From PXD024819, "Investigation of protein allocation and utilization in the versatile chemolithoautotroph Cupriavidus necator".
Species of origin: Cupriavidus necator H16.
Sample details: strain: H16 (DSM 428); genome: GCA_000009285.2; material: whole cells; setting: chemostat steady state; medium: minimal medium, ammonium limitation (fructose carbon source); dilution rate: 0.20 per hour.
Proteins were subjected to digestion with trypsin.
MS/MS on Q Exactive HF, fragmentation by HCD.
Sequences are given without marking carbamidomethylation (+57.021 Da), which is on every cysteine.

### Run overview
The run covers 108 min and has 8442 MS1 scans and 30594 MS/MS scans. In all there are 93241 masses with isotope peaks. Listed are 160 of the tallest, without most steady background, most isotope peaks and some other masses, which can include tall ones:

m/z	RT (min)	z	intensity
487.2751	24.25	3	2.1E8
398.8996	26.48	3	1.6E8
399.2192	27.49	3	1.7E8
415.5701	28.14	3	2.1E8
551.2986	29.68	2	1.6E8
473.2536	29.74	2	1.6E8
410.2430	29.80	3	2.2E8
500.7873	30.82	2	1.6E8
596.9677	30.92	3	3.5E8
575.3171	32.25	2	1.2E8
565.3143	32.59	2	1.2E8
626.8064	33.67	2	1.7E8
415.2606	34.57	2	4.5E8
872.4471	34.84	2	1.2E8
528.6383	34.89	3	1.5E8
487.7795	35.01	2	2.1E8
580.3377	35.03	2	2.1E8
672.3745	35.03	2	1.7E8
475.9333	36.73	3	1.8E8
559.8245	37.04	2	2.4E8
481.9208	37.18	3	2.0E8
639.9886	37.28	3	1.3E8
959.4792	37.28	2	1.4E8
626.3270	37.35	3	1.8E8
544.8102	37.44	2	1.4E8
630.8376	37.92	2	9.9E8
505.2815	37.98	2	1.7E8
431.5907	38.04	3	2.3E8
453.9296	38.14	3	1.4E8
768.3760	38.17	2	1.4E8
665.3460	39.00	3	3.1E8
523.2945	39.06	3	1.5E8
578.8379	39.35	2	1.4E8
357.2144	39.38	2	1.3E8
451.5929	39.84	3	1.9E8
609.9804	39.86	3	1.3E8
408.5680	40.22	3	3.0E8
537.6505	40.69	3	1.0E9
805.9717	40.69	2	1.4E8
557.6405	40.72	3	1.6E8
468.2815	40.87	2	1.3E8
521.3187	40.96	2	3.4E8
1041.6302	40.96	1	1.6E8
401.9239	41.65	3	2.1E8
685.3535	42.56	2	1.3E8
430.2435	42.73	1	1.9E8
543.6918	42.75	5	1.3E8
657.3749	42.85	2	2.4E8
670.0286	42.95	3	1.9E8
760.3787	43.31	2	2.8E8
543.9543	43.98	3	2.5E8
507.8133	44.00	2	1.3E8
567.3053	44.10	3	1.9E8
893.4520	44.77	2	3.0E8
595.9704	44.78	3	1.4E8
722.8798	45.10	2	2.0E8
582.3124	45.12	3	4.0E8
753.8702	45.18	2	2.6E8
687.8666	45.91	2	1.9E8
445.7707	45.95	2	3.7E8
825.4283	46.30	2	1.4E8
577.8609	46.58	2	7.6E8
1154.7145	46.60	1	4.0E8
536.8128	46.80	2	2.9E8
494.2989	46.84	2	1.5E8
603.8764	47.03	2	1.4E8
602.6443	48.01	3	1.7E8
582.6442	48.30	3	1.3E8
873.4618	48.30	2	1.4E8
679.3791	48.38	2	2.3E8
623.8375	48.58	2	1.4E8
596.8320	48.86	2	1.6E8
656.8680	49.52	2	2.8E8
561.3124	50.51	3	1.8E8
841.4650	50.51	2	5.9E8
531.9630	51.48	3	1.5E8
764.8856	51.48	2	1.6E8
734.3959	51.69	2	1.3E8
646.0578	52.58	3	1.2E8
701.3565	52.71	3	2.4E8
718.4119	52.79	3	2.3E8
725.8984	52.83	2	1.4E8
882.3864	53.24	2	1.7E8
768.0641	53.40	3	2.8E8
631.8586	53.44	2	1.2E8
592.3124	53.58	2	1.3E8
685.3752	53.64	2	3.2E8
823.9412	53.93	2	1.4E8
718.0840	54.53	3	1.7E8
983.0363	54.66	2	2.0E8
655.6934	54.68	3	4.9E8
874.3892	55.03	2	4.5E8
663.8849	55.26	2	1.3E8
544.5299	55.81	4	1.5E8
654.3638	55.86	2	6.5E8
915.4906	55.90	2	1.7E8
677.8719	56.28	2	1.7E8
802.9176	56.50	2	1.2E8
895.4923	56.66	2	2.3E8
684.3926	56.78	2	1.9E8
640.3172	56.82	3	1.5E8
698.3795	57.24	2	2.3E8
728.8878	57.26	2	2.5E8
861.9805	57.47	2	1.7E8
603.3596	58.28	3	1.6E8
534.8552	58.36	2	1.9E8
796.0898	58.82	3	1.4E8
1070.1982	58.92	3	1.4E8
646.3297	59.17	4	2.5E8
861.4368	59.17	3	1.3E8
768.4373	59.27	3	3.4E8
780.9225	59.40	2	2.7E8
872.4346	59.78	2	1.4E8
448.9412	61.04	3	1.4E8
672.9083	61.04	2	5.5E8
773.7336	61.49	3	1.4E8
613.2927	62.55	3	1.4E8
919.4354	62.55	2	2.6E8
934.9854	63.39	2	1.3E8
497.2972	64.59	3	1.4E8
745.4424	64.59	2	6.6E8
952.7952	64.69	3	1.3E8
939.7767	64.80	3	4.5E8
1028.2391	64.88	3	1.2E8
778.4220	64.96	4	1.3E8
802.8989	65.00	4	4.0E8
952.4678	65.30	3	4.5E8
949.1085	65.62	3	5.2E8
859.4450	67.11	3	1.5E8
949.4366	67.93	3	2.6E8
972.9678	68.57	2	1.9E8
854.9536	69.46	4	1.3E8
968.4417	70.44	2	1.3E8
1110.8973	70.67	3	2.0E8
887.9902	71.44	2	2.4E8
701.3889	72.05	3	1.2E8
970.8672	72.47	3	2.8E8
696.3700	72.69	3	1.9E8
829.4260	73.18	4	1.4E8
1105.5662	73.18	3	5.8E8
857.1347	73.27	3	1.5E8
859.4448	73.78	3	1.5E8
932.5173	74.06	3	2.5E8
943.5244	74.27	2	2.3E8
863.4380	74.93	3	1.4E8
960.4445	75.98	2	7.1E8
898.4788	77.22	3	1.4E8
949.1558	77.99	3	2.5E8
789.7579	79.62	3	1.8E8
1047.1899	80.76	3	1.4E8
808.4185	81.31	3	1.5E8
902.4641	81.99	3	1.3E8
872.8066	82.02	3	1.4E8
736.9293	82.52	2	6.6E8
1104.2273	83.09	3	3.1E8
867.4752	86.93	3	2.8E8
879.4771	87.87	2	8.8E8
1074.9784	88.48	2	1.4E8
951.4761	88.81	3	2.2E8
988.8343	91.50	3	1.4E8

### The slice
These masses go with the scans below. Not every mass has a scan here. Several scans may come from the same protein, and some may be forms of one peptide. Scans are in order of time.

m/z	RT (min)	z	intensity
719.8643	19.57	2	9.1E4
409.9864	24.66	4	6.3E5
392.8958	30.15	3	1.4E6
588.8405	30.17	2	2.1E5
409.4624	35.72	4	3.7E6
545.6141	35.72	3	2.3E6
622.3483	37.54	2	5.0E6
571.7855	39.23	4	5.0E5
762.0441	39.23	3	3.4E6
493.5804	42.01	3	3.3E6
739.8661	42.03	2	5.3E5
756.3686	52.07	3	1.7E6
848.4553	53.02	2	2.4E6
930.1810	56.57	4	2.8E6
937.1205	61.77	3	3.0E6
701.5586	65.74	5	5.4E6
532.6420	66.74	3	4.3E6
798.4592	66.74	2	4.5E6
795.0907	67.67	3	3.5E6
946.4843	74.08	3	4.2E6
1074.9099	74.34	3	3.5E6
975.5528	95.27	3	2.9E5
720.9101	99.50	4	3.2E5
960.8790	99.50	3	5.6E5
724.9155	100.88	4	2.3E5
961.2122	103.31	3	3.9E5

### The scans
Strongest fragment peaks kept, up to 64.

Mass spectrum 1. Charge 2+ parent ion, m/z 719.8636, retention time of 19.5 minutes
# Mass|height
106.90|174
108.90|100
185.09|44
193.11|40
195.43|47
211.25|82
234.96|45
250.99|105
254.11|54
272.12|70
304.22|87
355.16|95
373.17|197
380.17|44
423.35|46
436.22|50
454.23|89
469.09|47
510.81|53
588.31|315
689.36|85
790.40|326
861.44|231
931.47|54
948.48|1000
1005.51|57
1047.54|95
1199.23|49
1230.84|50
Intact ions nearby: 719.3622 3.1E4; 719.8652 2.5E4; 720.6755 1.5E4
Fragment matches: y6 588.31, y7 +T 689.36, y8 +T 790.40, y9 +A 861.44, y10 +S 948.48, y11 +V 1047.54, b3-H2O 272.12, b4-H2O 373.17, int(PS) 185.09
Putative peptide: TSTTVSATTPSAGTR picked at isotope +1 (strong, 90%)
Source protein: N-acetyltransferase family protein (pat, Q0K5S7)

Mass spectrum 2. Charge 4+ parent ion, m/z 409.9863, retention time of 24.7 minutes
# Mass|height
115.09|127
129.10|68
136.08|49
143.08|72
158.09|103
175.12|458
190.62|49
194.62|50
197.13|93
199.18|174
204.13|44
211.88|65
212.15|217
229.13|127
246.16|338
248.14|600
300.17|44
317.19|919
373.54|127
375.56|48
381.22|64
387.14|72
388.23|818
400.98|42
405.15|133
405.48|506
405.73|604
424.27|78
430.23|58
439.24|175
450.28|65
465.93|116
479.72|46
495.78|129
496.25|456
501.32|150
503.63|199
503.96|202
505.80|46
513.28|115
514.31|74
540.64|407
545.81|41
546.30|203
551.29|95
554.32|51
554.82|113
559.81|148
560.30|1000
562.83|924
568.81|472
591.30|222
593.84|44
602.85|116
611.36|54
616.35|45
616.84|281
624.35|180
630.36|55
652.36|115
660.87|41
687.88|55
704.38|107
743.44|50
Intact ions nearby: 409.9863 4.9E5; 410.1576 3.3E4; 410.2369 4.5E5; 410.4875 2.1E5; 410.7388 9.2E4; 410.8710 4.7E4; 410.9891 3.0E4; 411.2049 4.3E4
Fragment matches: y1 +R 175.12, y2 +A 246.16, y3 +A 317.19, y4 +A 388.23, y4^2 194.62, y5 +I 501.32, y6 +E 630.36, y7 +I 743.44, y8^2 +R 450.28, y9^2 +Q 514.31, y10^2 +P 562.83, y10^3 375.56, y12^3 +RD 465.93, y13^3 +L 503.63, b4 513.28, b9^2 568.81, b11^2 +IA 660.87, y1-NH3 158.09, y2-NH3 229.13, y3-NH3 300.17, y9-NH3^2 505.80, y10-NH3^2 554.32, b3-NH3 381.22, b3-H2O^2 190.62, b4-NH3 496.25, b4-H2O^2 248.14, b7-NH3^2 439.24, b8-NH3^2 495.78, b9-H2O^2 559.81, b9-NH3^2 560.30, b10-H2O^2 616.35, b10-NH3^2 616.84, b11-NH3^2 652.36, b12-NH3^2 687.88, p-H2O^4 405.48, p-NH3^4 405.73, int(AA-CO) 115.09, int(AA) 143.08, int(PQRIE) 624.35, y13^3 iso1 503.96
Putative peptide: QLRDPQRIEIAAAR (very strong, 99%)
Source protein: ATP-dependent RNA helicase (rhlE3, Q0K893)

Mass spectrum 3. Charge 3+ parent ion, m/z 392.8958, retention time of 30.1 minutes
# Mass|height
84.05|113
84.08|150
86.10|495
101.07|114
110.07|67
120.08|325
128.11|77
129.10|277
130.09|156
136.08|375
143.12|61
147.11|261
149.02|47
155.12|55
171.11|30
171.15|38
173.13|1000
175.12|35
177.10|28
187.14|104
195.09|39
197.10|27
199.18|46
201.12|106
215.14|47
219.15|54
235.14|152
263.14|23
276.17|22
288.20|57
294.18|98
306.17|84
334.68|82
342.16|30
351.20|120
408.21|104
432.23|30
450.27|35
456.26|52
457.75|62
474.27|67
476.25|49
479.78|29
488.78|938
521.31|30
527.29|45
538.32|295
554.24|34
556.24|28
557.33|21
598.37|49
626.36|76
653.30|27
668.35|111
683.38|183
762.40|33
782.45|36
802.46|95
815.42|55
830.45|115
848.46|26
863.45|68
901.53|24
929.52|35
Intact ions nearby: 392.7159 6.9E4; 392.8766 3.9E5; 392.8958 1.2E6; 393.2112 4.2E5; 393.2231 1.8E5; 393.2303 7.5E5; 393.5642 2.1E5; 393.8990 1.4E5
Fragment matches: y1 +K 147.11, y2 +F 294.18, y3 +G 351.20, y4 +V 450.27, y5 +A 521.31, y9^2 488.78, y10^2 +V 538.32, b2 +TV 201.12, y1-H2O 129.10, y1-NH3 130.09, y2-H2O 276.17, y8-H2O 901.53, y9-H2O^2 479.78, a2 173.13, int(AV-CO) 143.12, int(AV) 171.11, int(GRLE) 456.26, imm E-H2O 84.05, imm K-NH3 84.08, imm L/I 86.10, imm F 120.08
Putative peptide: TVGRLEAVGFK (very strong, 99%)
Source protein: N-acetyltransferase family protein (pat, Q0K5S7)

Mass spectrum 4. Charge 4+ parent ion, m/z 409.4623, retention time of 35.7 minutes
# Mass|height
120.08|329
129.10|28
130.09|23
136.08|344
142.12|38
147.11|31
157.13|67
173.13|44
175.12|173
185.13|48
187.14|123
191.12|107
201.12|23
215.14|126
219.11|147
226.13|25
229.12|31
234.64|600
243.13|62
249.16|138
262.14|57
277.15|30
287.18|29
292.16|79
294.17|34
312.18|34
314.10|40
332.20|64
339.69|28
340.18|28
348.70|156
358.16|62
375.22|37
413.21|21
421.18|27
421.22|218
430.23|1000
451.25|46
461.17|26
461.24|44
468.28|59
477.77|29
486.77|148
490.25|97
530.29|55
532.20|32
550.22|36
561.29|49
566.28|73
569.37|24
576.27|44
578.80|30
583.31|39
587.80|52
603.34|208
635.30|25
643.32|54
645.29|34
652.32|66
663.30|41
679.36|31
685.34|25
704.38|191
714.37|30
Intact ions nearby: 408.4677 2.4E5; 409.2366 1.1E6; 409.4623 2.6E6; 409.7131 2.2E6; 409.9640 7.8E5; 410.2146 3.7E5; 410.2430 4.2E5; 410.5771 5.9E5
Fragment matches: y1 +R 175.12, y3 +HR 468.28, y3^2 234.64, y4 +D 583.31, y4^2 292.16, y5^2 +I 348.70, y6^2 +Y 430.23, y7^2 +I 486.77, y8^2 +S 530.29, y9^2 +D 587.80, y10^2 +E 652.32, b2 +FA 219.11, b3 +I 332.20, b4 +E 461.24, b5 +D 576.27, b6 +S 663.30, y3-NH3 451.25, y3-NH3^2 226.13, y4-NH3 566.28, y5-NH3 679.36, y5-H2O^2 339.69, y5-NH3^2 340.18, y6-H2O^2 421.22, y7-H2O^2 477.77, y9-H2O^2 578.80, y10-H2O^2 643.32, b6-H2O 645.29, a2 191.12, a6 635.30, int(AI-CO) 157.13, int(SI-CO) 173.13, int(AI) 185.13, int(SI) 201.12, int(ID) 229.12, int(IE) 243.13, int(IY-CO) 249.16, int(IY) 277.15, int(HR) 294.17, int(IED) 358.16, imm F 120.08, imm Y 136.08
Putative peptide: FAIEDSIYIDHRR (very strong, 99%)
Source protein: N-acetyltransferase family protein (pat, Q0K5S7)
Further peaks fit a co-eluting peptide: LTIDLDK, 2+, precursor 409.24. Ions: y1 147.11, b2 215.14, y2 262.14, y3 375.22, y4 490.25, y5 603.34, y6 704.38

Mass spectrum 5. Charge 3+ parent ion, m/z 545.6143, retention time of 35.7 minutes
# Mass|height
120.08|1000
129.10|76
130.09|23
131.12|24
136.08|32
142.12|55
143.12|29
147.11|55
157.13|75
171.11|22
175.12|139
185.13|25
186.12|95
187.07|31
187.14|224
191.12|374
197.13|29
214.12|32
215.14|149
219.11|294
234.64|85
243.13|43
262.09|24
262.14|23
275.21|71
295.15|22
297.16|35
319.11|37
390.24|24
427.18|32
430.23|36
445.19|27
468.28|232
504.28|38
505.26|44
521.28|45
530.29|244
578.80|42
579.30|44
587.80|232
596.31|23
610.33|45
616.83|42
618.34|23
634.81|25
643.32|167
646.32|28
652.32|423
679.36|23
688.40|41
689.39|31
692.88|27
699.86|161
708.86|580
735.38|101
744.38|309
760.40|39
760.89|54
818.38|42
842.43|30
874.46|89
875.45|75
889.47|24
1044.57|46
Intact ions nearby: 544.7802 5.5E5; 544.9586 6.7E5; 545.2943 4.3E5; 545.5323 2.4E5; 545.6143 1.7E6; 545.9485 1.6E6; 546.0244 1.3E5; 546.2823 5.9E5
Same neutral mass as scan 4, at another charge and at about the same time. The peaks in common include scan 4's b2, y1, y3, y3^2, y6^2, y8^2, y9^2 and y10^2.
Fragment matches: y1 +R 175.12, y3 +HR 468.28, y3^2 234.64, y6^2 +YID 430.23, y8^2 +SI 530.29, y9^2 +D 587.80, y10^2 +E 652.32, y11^2 +I 708.86, y12^2 +A 744.38, b2 +FA 219.11, y5-NH3 679.36, y6-NH3 842.43, y8-H2O^2 521.28, y9-H2O^2 578.80, y10-H2O^2 643.32, y11-H2O^2 699.86, y12-H2O^2 735.38, a2 191.12, int(AI-CO) 157.13, int(AI) 185.13, int(IE) 243.13, int(IEDS) 445.19, int(IYID) 505.26, imm F 120.08, imm Y 136.08, y9-H2O^2 iso1 579.30
Putative peptide: FAIEDSIYIDHRR (very strong, 99%)
Source protein: N-acetyltransferase family protein (pat, Q0K5S7)
Further peaks fit a co-eluting peptide: ITLNM[+15.9949]GLGEAINDKK, 3+, precursor 544.96. Ions: y1 147.11, b2 215.14, y2 275.21, y3 390.24, y4 504.28, b6 646.32, y6 688.40, y8 874.46, y10 1044.57

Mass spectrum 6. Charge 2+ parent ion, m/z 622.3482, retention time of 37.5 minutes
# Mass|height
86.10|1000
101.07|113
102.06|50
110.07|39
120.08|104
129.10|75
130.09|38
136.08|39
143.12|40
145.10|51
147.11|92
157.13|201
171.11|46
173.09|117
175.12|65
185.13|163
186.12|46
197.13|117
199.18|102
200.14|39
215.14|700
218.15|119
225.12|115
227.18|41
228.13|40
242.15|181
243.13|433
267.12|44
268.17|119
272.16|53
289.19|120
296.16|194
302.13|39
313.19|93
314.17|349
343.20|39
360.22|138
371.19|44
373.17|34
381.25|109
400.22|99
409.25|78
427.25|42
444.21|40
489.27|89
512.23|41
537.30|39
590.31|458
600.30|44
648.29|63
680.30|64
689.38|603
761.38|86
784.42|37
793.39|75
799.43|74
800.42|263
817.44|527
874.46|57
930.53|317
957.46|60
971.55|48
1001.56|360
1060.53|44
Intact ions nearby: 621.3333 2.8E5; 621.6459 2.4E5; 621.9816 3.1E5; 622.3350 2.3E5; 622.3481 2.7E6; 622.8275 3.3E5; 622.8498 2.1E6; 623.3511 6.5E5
Fragment matches: y1 +K 147.11, y2 +A 218.15, y3 +A 289.19, y4 +A 360.22, y5 +E 489.27, y6 +T 590.31, y7 +V 689.38, y8 +Q 817.44, y9 +L 930.53, y10 +A 1001.56, b2 +EL 243.13, b3 +A 314.17, b4 +L 427.25, y1-H2O 129.10, y1-NH3 130.09, y2-H2O 200.14, y3-NH3 272.16, y4-NH3 343.20, y8-H2O 799.43, y8-NH3 800.42, y8-H2O^2 400.22, b2-H2O 225.12, b3-H2O 296.16, b4-H2O 409.25, b5-H2O 537.30, a1 102.06, a2 215.14, int(LA-CO) 157.13, int(LA) 185.13, int(QV) 228.13, int(LQ) 242.15, int(TEA) 302.13, int(ALQ) 313.19, int(TEAA) 373.17, imm L/I 86.10, imm Q 101.07
Putative peptide: ELALQVTEAAAK (very strong, 99%)
Source protein: ATP-dependent RNA helicase (rhlE3, Q0K893)

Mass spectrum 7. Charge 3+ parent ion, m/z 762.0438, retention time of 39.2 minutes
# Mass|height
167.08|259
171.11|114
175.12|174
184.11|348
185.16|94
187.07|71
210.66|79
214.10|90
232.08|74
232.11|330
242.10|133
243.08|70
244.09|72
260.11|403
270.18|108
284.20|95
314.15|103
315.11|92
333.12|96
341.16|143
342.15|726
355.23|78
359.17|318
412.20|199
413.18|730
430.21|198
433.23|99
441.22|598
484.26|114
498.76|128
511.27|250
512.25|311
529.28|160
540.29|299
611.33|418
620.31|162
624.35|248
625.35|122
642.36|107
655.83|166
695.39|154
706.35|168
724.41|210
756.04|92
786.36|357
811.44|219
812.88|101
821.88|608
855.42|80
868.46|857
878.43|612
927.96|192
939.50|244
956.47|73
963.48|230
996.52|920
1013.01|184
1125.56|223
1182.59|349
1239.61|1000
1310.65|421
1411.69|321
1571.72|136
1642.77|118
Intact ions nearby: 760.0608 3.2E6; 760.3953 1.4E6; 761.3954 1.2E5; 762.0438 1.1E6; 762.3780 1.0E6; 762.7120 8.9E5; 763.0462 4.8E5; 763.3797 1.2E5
Fragment matches: y1 +R 175.12, y3 +HE 441.22, y4 +V 540.29, y5 +A 611.33, y6 +L 724.41, y7 +S 811.44, y8 +G 868.46, y9 +A 939.50, y10 +G 996.52, y10^2 498.76, y11 +E 1125.56, y12 +G 1182.59, y13 +G 1239.61, y13^2 620.31, y14 +A 1310.65, y14^2 655.83, y15 +T 1411.69, y15^2 706.35, y16 +C 1571.72, y16^2 786.36, y17 +A 1642.77, y17^2 821.88, y18^2 +I 878.43, y19^2 +V 927.96, y20^2 +A 963.48, y21^2 +V 1013.01, b2 +QM 260.11, b3 +V 359.17, b4 +A 430.21, b5 +V 529.28, b6 +I 642.36, y17-H2O^2 812.88, b2-H2O 242.10, b2-NH3 243.08, b3-H2O 341.16, b3-NH3 342.15, b4-H2O 412.20, b4-NH3 413.18, b5-H2O 511.27, b5-NH3 512.25, b6-H2O 624.35, b7-H2O 695.39, b8-H2O 855.42, b9-H2O 956.47, a2 232.11, p-H2O^3 756.04, int(VA) 171.11, int(GE) 187.07, int(AC) 232.08, int(GGE) 244.09, int(VAV) 270.18, int(AVI) 284.20, int(ACT-H2O) 315.11, int(ACT) 333.12, int(AVIA) 355.23
Putative peptide: QMVAVIACTAGGEGAGSLAVHER (very strong, 99%)
Source protein: N-acetyltransferase family protein (pat, Q0K5S7)

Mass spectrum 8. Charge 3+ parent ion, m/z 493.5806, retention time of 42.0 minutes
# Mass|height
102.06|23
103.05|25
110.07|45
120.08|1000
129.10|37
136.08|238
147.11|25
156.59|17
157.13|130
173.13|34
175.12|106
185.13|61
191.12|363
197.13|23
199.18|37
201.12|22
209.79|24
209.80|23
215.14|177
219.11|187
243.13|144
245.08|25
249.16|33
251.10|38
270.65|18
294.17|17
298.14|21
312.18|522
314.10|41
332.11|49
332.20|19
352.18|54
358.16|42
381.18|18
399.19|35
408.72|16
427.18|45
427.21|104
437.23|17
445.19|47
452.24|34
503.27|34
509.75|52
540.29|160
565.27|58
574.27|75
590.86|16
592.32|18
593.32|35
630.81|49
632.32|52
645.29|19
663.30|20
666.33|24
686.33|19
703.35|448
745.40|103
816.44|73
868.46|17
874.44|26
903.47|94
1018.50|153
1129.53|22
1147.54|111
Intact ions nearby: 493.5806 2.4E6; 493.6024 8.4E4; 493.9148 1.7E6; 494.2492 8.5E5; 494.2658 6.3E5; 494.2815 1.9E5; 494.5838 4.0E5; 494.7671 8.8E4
Against scan 4, the neutral mass is about 156.10 Da lighter. Shared peaks include that scan's b2, b3, b6 and y1. Shifted by that mass, divided by the ion's charge: scan 4's y3 to 312.18 (y2 here), y3^2 to 156.59 (y2^2 here), y4 to 427.21 (y3 here), y5^2 to 270.65 (y4^2 here), y6^2 to 352.18 (y5^2 here).
Fragment matches: y1 +R 175.12, y2 +H 312.18, y2^2 156.59, y3 +D 427.21, y4 +I 540.29, y4^2 270.65, y5 +Y 703.35, y5^2 352.18, y6 +I 816.44, y6^2 408.72, y7 +S 903.47, y7^2 452.24, y8 +D 1018.50, y8^2 509.75, y9 +E 1147.54, y9^2 574.27, y10^2 +I 630.81, y11^2 +A 666.33, b2 +FA 219.11, b3 +I 332.20, b6 +EDS 663.30, y2-H2O 294.17, y5-NH3 686.33, y9-H2O 1129.53, y9-H2O^2 565.27, b6-H2O 645.29, a2 191.12, int(AI-CO) 157.13, int(SI-CO) 173.13, int(AI) 185.13, int(SI) 201.12, int(IE-CO) 215.14, int(IE) 243.13, int(ED) 245.08, int(EDS-H2O) 314.10, int(EDS) 332.11, int(IED) 358.16, int(IEDS) 445.19, imm E 102.06, imm H 110.07, imm F 120.08, imm Y 136.08
Putative peptide: FAIEDSIYIDHR (very strong, 99%)
Source protein: N-acetyltransferase family protein (pat, Q0K5S7)

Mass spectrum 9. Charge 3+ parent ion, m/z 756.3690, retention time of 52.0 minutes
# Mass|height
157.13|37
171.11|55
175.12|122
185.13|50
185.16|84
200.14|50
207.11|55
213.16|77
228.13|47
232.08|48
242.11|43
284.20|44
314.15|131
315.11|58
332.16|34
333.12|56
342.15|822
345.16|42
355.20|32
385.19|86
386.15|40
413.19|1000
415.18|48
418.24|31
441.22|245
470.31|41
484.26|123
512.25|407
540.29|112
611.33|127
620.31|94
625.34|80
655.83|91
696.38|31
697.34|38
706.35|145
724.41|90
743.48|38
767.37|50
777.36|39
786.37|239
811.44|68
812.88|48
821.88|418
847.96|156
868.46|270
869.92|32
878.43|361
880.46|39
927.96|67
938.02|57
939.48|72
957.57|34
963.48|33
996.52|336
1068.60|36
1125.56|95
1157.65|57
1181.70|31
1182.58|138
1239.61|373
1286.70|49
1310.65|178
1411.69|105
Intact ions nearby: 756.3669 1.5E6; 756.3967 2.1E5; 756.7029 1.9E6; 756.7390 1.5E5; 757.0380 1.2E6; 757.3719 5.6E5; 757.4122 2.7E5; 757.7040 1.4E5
Relative to scan 7, the neutral mass is about 17.02 Da lighter. Recurring here: that scan's y14^2, y15, y15^2, y16^2, y17^2, y18^2, y19^2 and y20^2. Moved by the same mass: that scan's b3 to 342.15, b4 to 413.19, b5 to 512.25, b6 to 625.34.
Fragment matches: y1 +R 175.12, y3 +HE 441.22, y4 +V 540.29, y5 +A 611.33, y6 +L 724.41, y7 +S 811.44, y8 +G 868.46, y10 +GA 996.52, y11 +E 1125.56, y12 +G 1182.58, y13 +G 1239.61, y13^2 620.31, y14 +A 1310.65, y14^2 655.83, y15 +T 1411.69, y15^2 706.35, y16^2 +C 786.37, y17^2 +A 821.88, y18^2 +I 878.43, y19^2 +V 927.96, y20^2 +A 963.48, b3 +[-17.0265]-QMV 342.15, b4 +A 413.19, b5 +V 512.25, b6 +I 625.34, b7 +A 696.38, y15-H2O^2 697.34, y16-H2O^2 777.36, y17-H2O^2 812.88, a3 314.15, a4 385.19, a5 484.26, int(IA-CO) 157.13, int(VA) 171.11, int(IA) 185.13, int(VI-CO) 185.16, int(VI) 213.16, int(AC) 232.08, int(AVI) 284.20, int(ACT-H2O) 315.11, int(ACT) 333.12, int(IAC) 345.16
Putative peptide: [-17.0265]-QMVAVIACTAGGEGAGSLAVHER (very strong, 99%)
Source protein: N-acetyltransferase family protein (pat, Q0K5S7)

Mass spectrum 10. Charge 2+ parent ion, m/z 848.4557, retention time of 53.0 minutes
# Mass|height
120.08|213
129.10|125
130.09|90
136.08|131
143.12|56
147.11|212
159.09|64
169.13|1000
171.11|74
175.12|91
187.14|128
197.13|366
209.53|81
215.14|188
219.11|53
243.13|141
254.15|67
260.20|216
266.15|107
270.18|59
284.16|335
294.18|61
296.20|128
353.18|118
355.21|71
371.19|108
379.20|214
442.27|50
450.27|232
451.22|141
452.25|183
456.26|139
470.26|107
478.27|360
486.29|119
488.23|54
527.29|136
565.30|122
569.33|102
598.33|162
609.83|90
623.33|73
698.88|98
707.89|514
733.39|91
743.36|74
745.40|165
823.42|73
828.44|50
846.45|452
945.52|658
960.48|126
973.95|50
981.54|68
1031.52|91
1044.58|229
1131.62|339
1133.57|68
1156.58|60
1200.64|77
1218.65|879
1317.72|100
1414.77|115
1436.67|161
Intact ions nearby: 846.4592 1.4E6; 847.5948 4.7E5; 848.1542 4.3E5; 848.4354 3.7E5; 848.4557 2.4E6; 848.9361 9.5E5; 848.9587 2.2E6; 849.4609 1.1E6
Fragment matches: y1 +K 147.11, y3 +AH 355.21, y4 +T 456.26, y5 +A 527.29, y6 +A 598.33, y7 +F 745.40, y8 +T 846.45, y9 +V 945.52, y10 +V 1044.58, y11 +S 1131.62, y12 +S 1218.65, y12^2 609.83, y13 +V 1317.72, y14 +P 1414.77, y14^2 707.89, b4 379.20, b5 +V 478.27, b6 +S 565.30, y1-H2O 129.10, y1-NH3 130.09, y8-H2O 828.44, y12-H2O 1200.64, y14-H2O^2 698.88, b8-H2O 733.39, a3 254.15, a5 450.27, int(AV-CO) 143.12, int(VP-CO) 169.13, int(AV) 171.11, int(VP) 197.13, int(FA) 219.11, int(PVS-H2O) 266.15, int(PVS) 284.16, int(VPV) 296.20, int(PVSS) 371.19, int(PVSSV) 470.26, int(PVSSVV) 569.33, imm F 120.08
Putative peptide: [-17.0265]-QAVPVSSVVTFAATAHK (very strong, 99%)
Source protein: Lipoprotein transmembrane (H16_A1108, Q0KCM2)

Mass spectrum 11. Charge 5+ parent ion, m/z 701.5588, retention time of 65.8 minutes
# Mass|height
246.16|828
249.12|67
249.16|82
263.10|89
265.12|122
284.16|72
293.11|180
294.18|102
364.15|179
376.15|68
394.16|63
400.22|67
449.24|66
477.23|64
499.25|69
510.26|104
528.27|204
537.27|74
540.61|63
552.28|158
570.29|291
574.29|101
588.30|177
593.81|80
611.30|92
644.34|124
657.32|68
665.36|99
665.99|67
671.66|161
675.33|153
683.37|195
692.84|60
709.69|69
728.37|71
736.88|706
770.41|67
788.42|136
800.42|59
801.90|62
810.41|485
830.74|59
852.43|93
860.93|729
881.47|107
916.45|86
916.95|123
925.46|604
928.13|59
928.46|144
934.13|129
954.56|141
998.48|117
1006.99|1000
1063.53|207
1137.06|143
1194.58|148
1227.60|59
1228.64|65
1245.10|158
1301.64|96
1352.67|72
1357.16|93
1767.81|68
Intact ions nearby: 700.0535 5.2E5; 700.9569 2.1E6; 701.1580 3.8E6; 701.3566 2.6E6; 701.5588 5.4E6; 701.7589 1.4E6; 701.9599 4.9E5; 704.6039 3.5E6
Fragment matches: y2 +AR 246.16, y9^2 537.27, y10^2 +L 593.81, y11^2 +T 644.34, y13^2 +AN 736.88, y14^2 +F 810.41, y14^3 540.61, y15^2 +T 860.93, y15^3 574.29, y16^2 +E 925.46, y17^2 +Y 1006.99, y17^3 671.66, y18^2 +I 1063.53, y19^2 +F 1137.06, y20^2 +D 1194.58, y21^2 +T 1245.10, y22^2 +L 1301.64, y24^3 +PT 934.13, b4 400.22, b6 +ST 588.30, b12 1228.64, y9-H2O^2 528.27, y12-NH3^2 692.84, y13-NH3^2 728.37, y14-NH3^2 801.90, y15-NH3^2 852.43, y16-H2O^2 916.45, y16-NH3^2 916.95, y17-NH3^2 998.48, b6-H2O 570.29, b7-H2O 683.37, b9-H2O 881.47, int(TF) 249.12, int(DF) 263.10, int(YE-CO) 265.12, int(YE) 293.11, int(TDF) 364.15, int(YET-H2O) 376.15, int(YET) 394.16, int(LTDF) 477.23, int(PTLTDF) 675.33
Putative peptide: IASQSTLPTLTDFIYETFANTLQHGRPHDAR picked at isotope +3 (very strong, 99%)
Source protein: Uncharacterized protein (E6A55_32975, A0AAF1D5D2)

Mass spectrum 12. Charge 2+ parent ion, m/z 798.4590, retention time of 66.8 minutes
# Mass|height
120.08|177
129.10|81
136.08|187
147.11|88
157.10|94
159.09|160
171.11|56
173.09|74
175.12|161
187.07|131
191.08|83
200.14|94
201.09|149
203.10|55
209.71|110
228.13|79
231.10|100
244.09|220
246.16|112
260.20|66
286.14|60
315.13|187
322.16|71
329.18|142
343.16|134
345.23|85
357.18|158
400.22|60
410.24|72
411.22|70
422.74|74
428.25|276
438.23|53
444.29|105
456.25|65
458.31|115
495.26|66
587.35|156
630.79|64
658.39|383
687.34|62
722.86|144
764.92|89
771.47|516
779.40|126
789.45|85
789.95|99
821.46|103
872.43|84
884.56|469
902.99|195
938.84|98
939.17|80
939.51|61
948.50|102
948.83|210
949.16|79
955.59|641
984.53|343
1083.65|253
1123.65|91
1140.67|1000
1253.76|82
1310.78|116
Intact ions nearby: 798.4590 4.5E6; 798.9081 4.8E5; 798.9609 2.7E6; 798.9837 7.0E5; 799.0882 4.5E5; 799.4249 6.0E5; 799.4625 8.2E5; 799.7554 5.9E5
Fragment matches: y1 +R 175.12, y2 +A 246.16, y3 +V 345.23, y4 +L 458.31, y5 +E 587.35, y6 +A 658.39, y7 +L 771.47, y8 +L 884.56, y9 +A 955.59, y10 +Q 1083.65, y11 +G 1140.67, y12 +L 1253.76, y13 +G 1310.78, b2 +VG 157.10, b3 +E 286.14, b4 +G 343.16, b5 +L 456.25, y11-NH3 1123.65, b5-H2O 438.23, b6-H2O 495.26, a2 129.10, a5 428.25, p-H2O^2 789.45, int(GL) 171.11, int(AE-CO) 173.09, int(GE) 187.07, int(AE) 201.09, int(GLG) 228.13, int(GEG) 244.09, int(GEGL) 357.18, p-H2O^2 iso1 789.95
Putative peptide: VGEGLGQALLAELVAR (very strong, 99%)
Source protein: N-acetyltransferase family protein (pat, Q0K5S7)

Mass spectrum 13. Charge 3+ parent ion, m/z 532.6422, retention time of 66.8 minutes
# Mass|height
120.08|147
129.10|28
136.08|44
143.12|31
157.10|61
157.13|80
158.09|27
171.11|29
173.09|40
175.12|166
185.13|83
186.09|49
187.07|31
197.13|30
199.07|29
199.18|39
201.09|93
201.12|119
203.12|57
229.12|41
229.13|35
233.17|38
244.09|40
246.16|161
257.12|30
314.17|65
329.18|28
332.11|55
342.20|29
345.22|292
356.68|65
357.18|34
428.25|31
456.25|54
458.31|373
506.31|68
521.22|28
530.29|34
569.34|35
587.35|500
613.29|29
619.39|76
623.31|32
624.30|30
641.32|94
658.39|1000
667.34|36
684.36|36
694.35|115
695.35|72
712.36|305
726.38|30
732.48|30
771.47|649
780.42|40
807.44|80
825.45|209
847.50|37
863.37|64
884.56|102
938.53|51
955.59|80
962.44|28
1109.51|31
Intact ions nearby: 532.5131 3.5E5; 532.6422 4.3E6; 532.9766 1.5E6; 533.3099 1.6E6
Same neutral mass as scan 12, at another charge and at about the same time. Shared peaks include that scan's y2, y3, y4, y5, y6, y7, y8 and y9.
Fragment matches: y1 +R 175.12, y2 +A 246.16, y3 +V 345.22, y4 +L 458.31, y5 +E 587.35, y6 +A 658.39, y7 +L 771.47, y8 +L 884.56, y9 +A 955.59, b2 +VG 157.10, b5 +EGL 456.25, b7 +GQ 641.32, b8 +A 712.36, b9 +L 825.45, b10 +L 938.53, y1-NH3 158.09, y2-NH3 229.13, y5-H2O 569.34, b7-H2O 623.31, b7-NH3 624.30, b8-H2O 694.35, b9-H2O 807.44, a2 129.10, a5 428.25, int(GL-CO) 143.12, int(AL-CO) 157.13, int(GL) 171.11, int(AE-CO) 173.09, int(AL) 185.13, int(GQ) 186.09, int(GE) 187.07, int(AE) 201.09, int(GEG) 244.09, int(GQA) 257.12, int(LAE) 314.17, int(ELV) 342.20, int(GEGL) 357.18
Putative peptide: VGEGLGQALLAELVAR (very strong, 99%)
Source protein: N-acetyltransferase family protein (pat, Q0K5S7)

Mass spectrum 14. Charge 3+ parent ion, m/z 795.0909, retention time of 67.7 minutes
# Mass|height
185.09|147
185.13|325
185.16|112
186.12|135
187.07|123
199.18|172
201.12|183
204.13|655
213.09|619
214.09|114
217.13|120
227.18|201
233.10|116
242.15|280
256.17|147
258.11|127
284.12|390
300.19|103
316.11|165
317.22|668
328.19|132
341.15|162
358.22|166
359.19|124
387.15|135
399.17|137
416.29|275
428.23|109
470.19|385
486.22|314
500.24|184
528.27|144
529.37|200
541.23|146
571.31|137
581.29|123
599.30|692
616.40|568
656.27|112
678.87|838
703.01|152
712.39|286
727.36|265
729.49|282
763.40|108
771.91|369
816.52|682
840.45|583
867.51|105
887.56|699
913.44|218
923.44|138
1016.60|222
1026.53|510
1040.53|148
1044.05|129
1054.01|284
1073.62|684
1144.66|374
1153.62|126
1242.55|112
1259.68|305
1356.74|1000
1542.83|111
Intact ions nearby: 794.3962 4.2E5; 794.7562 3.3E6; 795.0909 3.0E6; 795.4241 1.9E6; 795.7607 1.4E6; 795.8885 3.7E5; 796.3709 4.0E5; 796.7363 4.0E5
Fragment matches: y2 +GK 204.13, y3 +I 317.22, y4 +V 416.29, y5 +L 529.37, y6 +S 616.40, y7 +L 729.49, y8 +S 816.52, y9 +A 887.56, y10 +E 1016.60, y11 +G 1073.62, y12 +A 1144.66, y13 +D 1259.68, y14 +P 1356.74, y14^2 678.87, y15 +W 1542.83, y15^2 771.91, b2 +IA 185.13, b3 +A 256.17, b5 +ED 500.24, b6 +V 599.30, b7 +L 712.39, b8 +Q 840.45, b9 +W 1026.53, y2-H2O 186.12, y3-NH3 300.19, y15-NH3^2 763.40, b6-H2O 581.29, a6 571.31, int(PD-CO) 185.09, int(DA) 187.07, int(SL) 201.12, int(PD) 213.09, int(LQ) 242.15, int(AGE) 258.11, int(PDA) 284.12, int(AED) 316.11, int(DVL) 328.19, int(PDAG) 341.15, int(ASLS) 359.19, int(AAED) 387.15, int(WPD) 399.17, int(LQW) 428.23, int(PDAGE) 470.19, int(PDAGEA) 541.23
Putative peptide: IAAEDVLQWPDAGEASLSLVIGK picked at isotope +1 (very strong, 99%)
Source protein: Uncharacterized protein (E6A55_32975, A0AAF1D5D2)

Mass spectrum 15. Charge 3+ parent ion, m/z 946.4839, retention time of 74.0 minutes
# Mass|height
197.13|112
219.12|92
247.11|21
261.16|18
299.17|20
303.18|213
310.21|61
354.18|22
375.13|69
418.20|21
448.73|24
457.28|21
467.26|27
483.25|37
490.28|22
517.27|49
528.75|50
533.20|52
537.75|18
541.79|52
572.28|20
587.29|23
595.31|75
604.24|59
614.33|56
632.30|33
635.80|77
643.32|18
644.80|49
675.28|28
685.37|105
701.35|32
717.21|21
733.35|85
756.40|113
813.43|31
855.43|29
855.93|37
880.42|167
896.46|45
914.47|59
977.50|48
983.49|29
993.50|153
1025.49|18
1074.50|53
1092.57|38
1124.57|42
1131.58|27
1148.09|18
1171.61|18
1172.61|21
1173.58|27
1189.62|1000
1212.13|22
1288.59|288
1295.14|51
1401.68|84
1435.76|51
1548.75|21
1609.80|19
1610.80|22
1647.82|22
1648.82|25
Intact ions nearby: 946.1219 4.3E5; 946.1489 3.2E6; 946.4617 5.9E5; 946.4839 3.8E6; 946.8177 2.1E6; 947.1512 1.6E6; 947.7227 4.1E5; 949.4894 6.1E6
Fragment matches: y2 +QR 303.18, y3 +D 418.20, y4 +V 517.27, y5 +D 632.30, y6 +T 733.35, y7 +F 880.42, y8 +L 993.50, y9 +V 1092.57, y10 +P 1189.62, y10^2 595.31, y12 +FV 1435.76, b4 467.26, b5 +F 614.33, b6 +A 685.37, b7 +A 756.40, b8 +G 813.43, b9 +T 914.47, b10 +C 1074.50, b11 +V 1173.58, b13 +DL 1401.68, b14 +F 1548.75, b15 +V 1647.82, y10-H2O 1171.61, b9-H2O 896.46, int(VP) 197.13, int(LF) 261.16, int(PVL) 310.21, int(PQQ) 354.18, int(CVD) 375.13, int(LFVP) 457.28, int(PQQFA) 572.28, int(PQQFAA) 643.32, y10-H2O iso1 1172.61, b15 iso1 1648.82
Putative peptide: LPQQFAAGTCVDLFVPVLFTDVDQR picked at isotope +1 (strong, 95%)
Source protein: Uncharacterized protein (E6A55_32975, A0AAF1D5D2)

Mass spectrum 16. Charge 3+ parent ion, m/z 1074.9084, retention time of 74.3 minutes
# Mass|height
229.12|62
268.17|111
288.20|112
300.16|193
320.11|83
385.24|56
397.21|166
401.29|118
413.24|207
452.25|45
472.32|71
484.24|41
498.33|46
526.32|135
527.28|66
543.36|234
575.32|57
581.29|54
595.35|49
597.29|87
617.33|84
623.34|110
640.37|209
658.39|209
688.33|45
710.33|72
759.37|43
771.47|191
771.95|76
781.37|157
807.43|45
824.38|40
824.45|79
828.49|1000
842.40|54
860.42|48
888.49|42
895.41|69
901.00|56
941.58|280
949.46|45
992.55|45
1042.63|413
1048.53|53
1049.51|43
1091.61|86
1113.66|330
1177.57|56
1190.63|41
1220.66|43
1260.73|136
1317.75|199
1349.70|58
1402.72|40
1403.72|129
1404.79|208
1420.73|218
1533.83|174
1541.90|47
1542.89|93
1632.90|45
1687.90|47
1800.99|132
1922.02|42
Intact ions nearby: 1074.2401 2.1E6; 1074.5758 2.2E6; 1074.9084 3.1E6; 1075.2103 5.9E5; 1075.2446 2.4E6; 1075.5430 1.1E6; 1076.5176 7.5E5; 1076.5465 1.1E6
Fragment matches: y2 +LR 288.20, y3 +I 401.29, y4 +A 472.32, y5 +A 543.36, y6 +D 658.39, y7 +L 771.47, y8 +G 828.49, y9 +L 941.58, y10 +T 1042.63, y11 +A 1113.66, y12 +F 1260.73, y13 +G 1317.75, y14 +S 1404.79, y15 +E 1533.83, y16 +V 1632.90, y18 +PA 1800.99, y18^2 901.00, b2 +LD 229.12, b3 +A 300.16, b4 +L 413.24, b5 +L 526.32, b6 +N 640.37, b8 +PS 824.45, b10 +PA 992.55, b11 +V 1091.61, b12 +E 1220.66, b13 +E 1349.70, b14 +A 1420.73, b17 +PAV 1687.90, y24-NH3^2 1190.63, b6-NH3 623.34, b8-NH3 807.43, b14-H2O 1402.72, a4 385.24, a5 498.33, int(PAV) 268.17, int(PAVE) 397.21, int(PSPAV) 452.25, int(PAVES) 484.24, int(PSPAVE) 581.29, int(PAVEEA) 597.29, b14-H2O iso1 1403.72
Putative peptide: LDALLNPSPAVEEAPAVESGFATLGLDAAILR picked at isotope +2 (very strong, 99%)
Source protein: ATP-dependent RNA helicase (rhlE3, Q0K893)

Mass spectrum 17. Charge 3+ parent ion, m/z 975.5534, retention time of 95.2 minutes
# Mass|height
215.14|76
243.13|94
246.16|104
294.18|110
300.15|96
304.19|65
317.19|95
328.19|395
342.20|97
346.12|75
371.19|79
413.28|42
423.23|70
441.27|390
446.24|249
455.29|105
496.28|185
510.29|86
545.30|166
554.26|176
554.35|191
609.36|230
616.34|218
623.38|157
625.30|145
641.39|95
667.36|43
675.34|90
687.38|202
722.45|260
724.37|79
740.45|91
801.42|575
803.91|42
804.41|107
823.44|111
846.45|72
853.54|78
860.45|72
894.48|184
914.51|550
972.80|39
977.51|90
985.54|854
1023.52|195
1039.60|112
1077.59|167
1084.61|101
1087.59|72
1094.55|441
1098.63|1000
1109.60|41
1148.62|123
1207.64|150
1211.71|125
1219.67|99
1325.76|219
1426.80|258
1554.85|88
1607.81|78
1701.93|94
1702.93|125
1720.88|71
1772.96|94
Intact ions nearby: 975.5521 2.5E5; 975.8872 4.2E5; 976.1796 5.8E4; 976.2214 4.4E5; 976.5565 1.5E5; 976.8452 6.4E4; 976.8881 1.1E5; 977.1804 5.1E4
Fragment matches: y2 +AR 246.16, y3 +A 317.19, y4 +E 446.24, y5 +V 545.30, y6 +A 616.34, y7 +A 687.38, y8 +N 801.42, y9 +L 914.51, y10 +A 985.54, y11 +L 1098.63, y12 +I 1211.71, y13 +N 1325.76, y14 +T 1426.80, y15 +Q 1554.85, y16 +F 1701.93, y17 +A 1772.96, b3 +VVE 328.19, b4 +I 441.27, b5 +I 554.35, b6 +S 641.39, b7 +V 740.45, b8 +I 853.54, b10 +EG 1039.60, b6-H2O 623.38, b7-H2O 722.45, a4 413.28, int(EI-CO) 215.14, int(EI) 243.13, int(IEG) 300.15, int(VEI) 342.20, int(EGIA) 371.19, int(VEII) 455.29, y16 iso1 1702.93
Putative peptide: VVEIISVIEGIAFQTNILALNAAVEAAR (very strong, 99%)
Source protein: a variant or close relative of Methyl-accepting chemotaxis protein (H16_B2505, Q0JY87)

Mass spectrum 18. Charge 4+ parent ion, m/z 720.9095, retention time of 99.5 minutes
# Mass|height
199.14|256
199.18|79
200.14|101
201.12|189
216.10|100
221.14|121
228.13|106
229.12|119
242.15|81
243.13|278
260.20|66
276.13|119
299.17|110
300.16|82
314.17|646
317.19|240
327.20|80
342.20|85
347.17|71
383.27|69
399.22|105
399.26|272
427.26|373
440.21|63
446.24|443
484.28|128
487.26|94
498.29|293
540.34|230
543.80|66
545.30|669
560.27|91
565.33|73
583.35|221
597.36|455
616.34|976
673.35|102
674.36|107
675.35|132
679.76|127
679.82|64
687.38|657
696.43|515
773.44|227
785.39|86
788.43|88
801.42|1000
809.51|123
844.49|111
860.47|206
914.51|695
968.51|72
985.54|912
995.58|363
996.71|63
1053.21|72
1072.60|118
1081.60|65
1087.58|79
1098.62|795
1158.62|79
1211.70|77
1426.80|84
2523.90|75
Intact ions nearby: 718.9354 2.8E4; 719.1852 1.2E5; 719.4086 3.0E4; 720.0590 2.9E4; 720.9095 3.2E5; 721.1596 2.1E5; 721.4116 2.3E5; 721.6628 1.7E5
Fragment matches: y3 +AAR 317.19, y4 +E 446.24, y5 +V 545.30, y6 +A 616.34, y7 +A 687.38, y8 +N 801.42, y9 +L 914.51, y10 +A 985.54, y11 +L 1098.62, y12 +I 1211.70, y14 +TN 1426.80, b2 +VV 199.14, b3 +D 314.17, b4 +I 427.26, b5 +I 540.34, b6 +G 597.36, b7 +V 696.43, b8 +I 809.51, b10 +EG 995.58, y10-NH3 968.51, y11-NH3 1081.60, a4 399.26, int(NI-CO) 200.14, int(DI-CO) 201.12, int(TN) 216.10, int(NI) 228.13, int(DI) 229.12, int(GIA) 242.15, int(IE) 243.13, int(FQ) 276.13, int(ALN) 299.17, int(IEG) 300.16, int(DII) 342.20, int(AFQ) 347.17, int(IIGV) 383.27, int(DIIG) 399.22
Putative peptide: VVDIIGVIEGIAFQTNILALNAAVEAAR (very strong, 99%)
Source protein: Methyl-accepting chemotaxis protein (H16_B2505, Q0JY87)

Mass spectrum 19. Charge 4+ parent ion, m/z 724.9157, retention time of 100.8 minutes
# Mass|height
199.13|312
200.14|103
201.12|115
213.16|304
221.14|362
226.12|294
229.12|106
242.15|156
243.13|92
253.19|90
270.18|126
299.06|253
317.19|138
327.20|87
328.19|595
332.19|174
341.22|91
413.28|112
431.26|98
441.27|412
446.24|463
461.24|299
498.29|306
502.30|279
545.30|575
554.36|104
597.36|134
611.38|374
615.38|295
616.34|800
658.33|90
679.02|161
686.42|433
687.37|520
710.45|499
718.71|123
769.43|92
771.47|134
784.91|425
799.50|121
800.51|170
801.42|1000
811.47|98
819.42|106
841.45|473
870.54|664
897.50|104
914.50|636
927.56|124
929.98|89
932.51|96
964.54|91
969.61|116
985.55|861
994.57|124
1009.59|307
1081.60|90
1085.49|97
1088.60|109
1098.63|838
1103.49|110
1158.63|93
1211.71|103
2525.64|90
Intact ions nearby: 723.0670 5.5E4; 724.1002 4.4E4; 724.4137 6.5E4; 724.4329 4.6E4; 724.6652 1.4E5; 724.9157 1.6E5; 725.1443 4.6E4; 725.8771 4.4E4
Fragment matches: y3 +AAR 317.19, y4 +E 446.24, y5 +V 545.30, y6 +A 616.34, y7 +A 687.37, y8 +N 801.42, y9 +L 914.50, y10 +A 985.55, y11 +L 1098.63, y12 +I 1211.71, b2 +IV 213.16, b3 +D 328.19, b4 +I 441.27, b5 +I 554.36, b6 +G 611.38, b7 +V 710.45, b10 +IEG 1009.59, y11-NH3 1081.60, y12-H2O^2 597.36, y15-NH3^2 769.43, a4 413.28, int(DI-CO) 201.12, int(DI) 229.12, int(GIA) 242.15, int(IE) 243.13, int(IGV) 270.18, int(NIL) 341.22
Putative peptide: IVDIIGVIEGIAFQTNILALNAAVEAAR picked at isotope +2 (very strong, 99%)
Source protein: a variant or close relative of Methyl-accepting chemotaxis protein (H16_B2505, Q0JY87)

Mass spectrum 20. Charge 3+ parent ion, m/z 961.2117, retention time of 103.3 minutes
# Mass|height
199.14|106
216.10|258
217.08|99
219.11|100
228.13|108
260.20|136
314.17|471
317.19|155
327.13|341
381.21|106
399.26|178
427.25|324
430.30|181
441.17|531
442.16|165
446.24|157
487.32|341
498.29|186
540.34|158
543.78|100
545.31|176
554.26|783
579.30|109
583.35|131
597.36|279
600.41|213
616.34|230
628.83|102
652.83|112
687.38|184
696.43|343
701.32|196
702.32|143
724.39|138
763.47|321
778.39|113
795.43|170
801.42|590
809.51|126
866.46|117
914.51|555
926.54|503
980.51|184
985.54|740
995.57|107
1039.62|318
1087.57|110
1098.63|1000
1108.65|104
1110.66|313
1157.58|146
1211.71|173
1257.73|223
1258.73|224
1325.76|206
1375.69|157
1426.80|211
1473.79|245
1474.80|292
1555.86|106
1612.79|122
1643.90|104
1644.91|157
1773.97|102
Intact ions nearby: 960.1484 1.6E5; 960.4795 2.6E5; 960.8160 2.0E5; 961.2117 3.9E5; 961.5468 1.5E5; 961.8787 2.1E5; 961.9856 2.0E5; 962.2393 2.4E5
Fragment matches: y3 +AAR 317.19, y4 +E 446.24, y5 +V 545.31, y6 +A 616.34, y7 +A 687.38, y8 +N 801.42, y9 +L 914.51, y10 +A 985.54, y11 +L 1098.63, y12 +I 1211.71, y13 +N 1325.76, y14 +T 1426.80, b2 +VV 199.14, b3 +D 314.17, b4 +I 427.25, b5 +I 540.34, b6 +G 597.36, b7 +V 696.43, b8 +I 809.51, b10 +EG 995.57, a4 399.26, int(TN) 216.10, int(AF) 219.11, int(NI) 228.13
Putative peptide: VVDIIGVIEGIAFQTNILALNAAVEAAR picked at isotope +1 (very strong, 98%)
Source protein: Methyl-accepting chemotaxis protein (H16_B2505, Q0JY87)

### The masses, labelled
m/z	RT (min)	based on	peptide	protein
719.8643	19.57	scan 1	TSTTVSATTPSAGTR picked at isotope +1	pat
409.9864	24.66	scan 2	QLRDPQRIEIAAAR	rhlE3
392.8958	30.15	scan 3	TVGRLEAVGFK	pat
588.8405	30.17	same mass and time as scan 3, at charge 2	TVGRLEAVGFK	pat
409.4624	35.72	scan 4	FAIEDSIYIDHRR	pat
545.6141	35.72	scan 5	FAIEDSIYIDHRR	pat
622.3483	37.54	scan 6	ELALQVTEAAAK	rhlE3
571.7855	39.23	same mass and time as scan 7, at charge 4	QMVAVIACTAGGEGAGSLAVHER	pat
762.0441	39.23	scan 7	QMVAVIACTAGGEGAGSLAVHER	pat
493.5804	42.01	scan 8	FAIEDSIYIDHR	pat
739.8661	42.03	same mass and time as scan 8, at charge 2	FAIEDSIYIDHR	pat
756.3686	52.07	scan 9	[-17.0265]-QMVAVIACTAGGEGAGSLAVHER	pat
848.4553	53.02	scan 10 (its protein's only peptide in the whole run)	[-17.0265]-QAVPVSSVVTFAATAHK	Lipoprotein transmembrane (Q0KCM2) (rests on one peptide)
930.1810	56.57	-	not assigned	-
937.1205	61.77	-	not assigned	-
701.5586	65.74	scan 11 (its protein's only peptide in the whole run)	IASQSTLPTLTDFIYETFANTLQHGRPHDAR picked at isotope +3	Uncharacterized protein (A0AAF1D5D2) (rests on one peptide)
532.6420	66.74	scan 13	VGEGLGQALLAELVAR	pat
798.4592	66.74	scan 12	VGEGLGQALLAELVAR	pat
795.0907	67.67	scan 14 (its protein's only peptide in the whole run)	IAAEDVLQWPDAGEASLSLVIGK picked at isotope +1	Uncharacterized protein (A0AAF1D5D2) (rests on one peptide)
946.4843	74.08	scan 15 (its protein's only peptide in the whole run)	LPQQFAAGTCVDLFVPVLFTDVDQR picked at isotope +1	Uncharacterized protein (A0AAF1D5D2) (rests on one peptide)
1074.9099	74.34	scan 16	LDALLNPSPAVEEAPAVESGFATLGLDAAILR picked at isotope +2	rhlE3
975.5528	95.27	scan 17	VVEIISVIEGIAFQTNILALNAAVEAAR	a variant or close relative of Methyl-accepting chemotaxis protein (Q0JY87)
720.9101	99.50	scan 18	VVDIIGVIEGIAFQTNILALNAAVEAAR	Methyl-accepting chemotaxis protein (Q0JY87)
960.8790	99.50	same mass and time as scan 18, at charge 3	VVDIIGVIEGIAFQTNILALNAAVEAAR	Methyl-accepting chemotaxis protein (Q0JY87)
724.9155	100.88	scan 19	IVDIIGVIEGIAFQTNILALNAAVEAAR picked at isotope +2	a variant or close relative of Methyl-accepting chemotaxis protein (Q0JY87)
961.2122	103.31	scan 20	VVDIIGVIEGIAFQTNILALNAAVEAAR picked at isotope +1	Methyl-accepting chemotaxis protein (Q0JY87)

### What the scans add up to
- Scans 1, 3, 4, 5, 7, 8, 9, 12 and 13: 6 peptides of N-acetyltransferase family protein (pat, Q0K5S7). These scans cover residues 2-16, 97-125, 133-155 and 160-170 of its 193 residues.
- Scans 2, 6 and 16: 3 peptides of ATP-dependent RNA helicase (rhlE3, Q0K893). These scans cover residues 40-71, 158-169 and 274-287 of its 646 residues.
- Scans 11, 14 and 15: 3 peptides of Uncharacterized protein (E6A55_32975, A0AAF1D5D2). These scans cover residues 11-33, 176-206 and 351-375 of its 379 residues.
- Scans 17, 18, 19 and 20: 3 peptides of Methyl-accepting chemotaxis protein (H16_B2505, Q0JY87) or of its close relatives.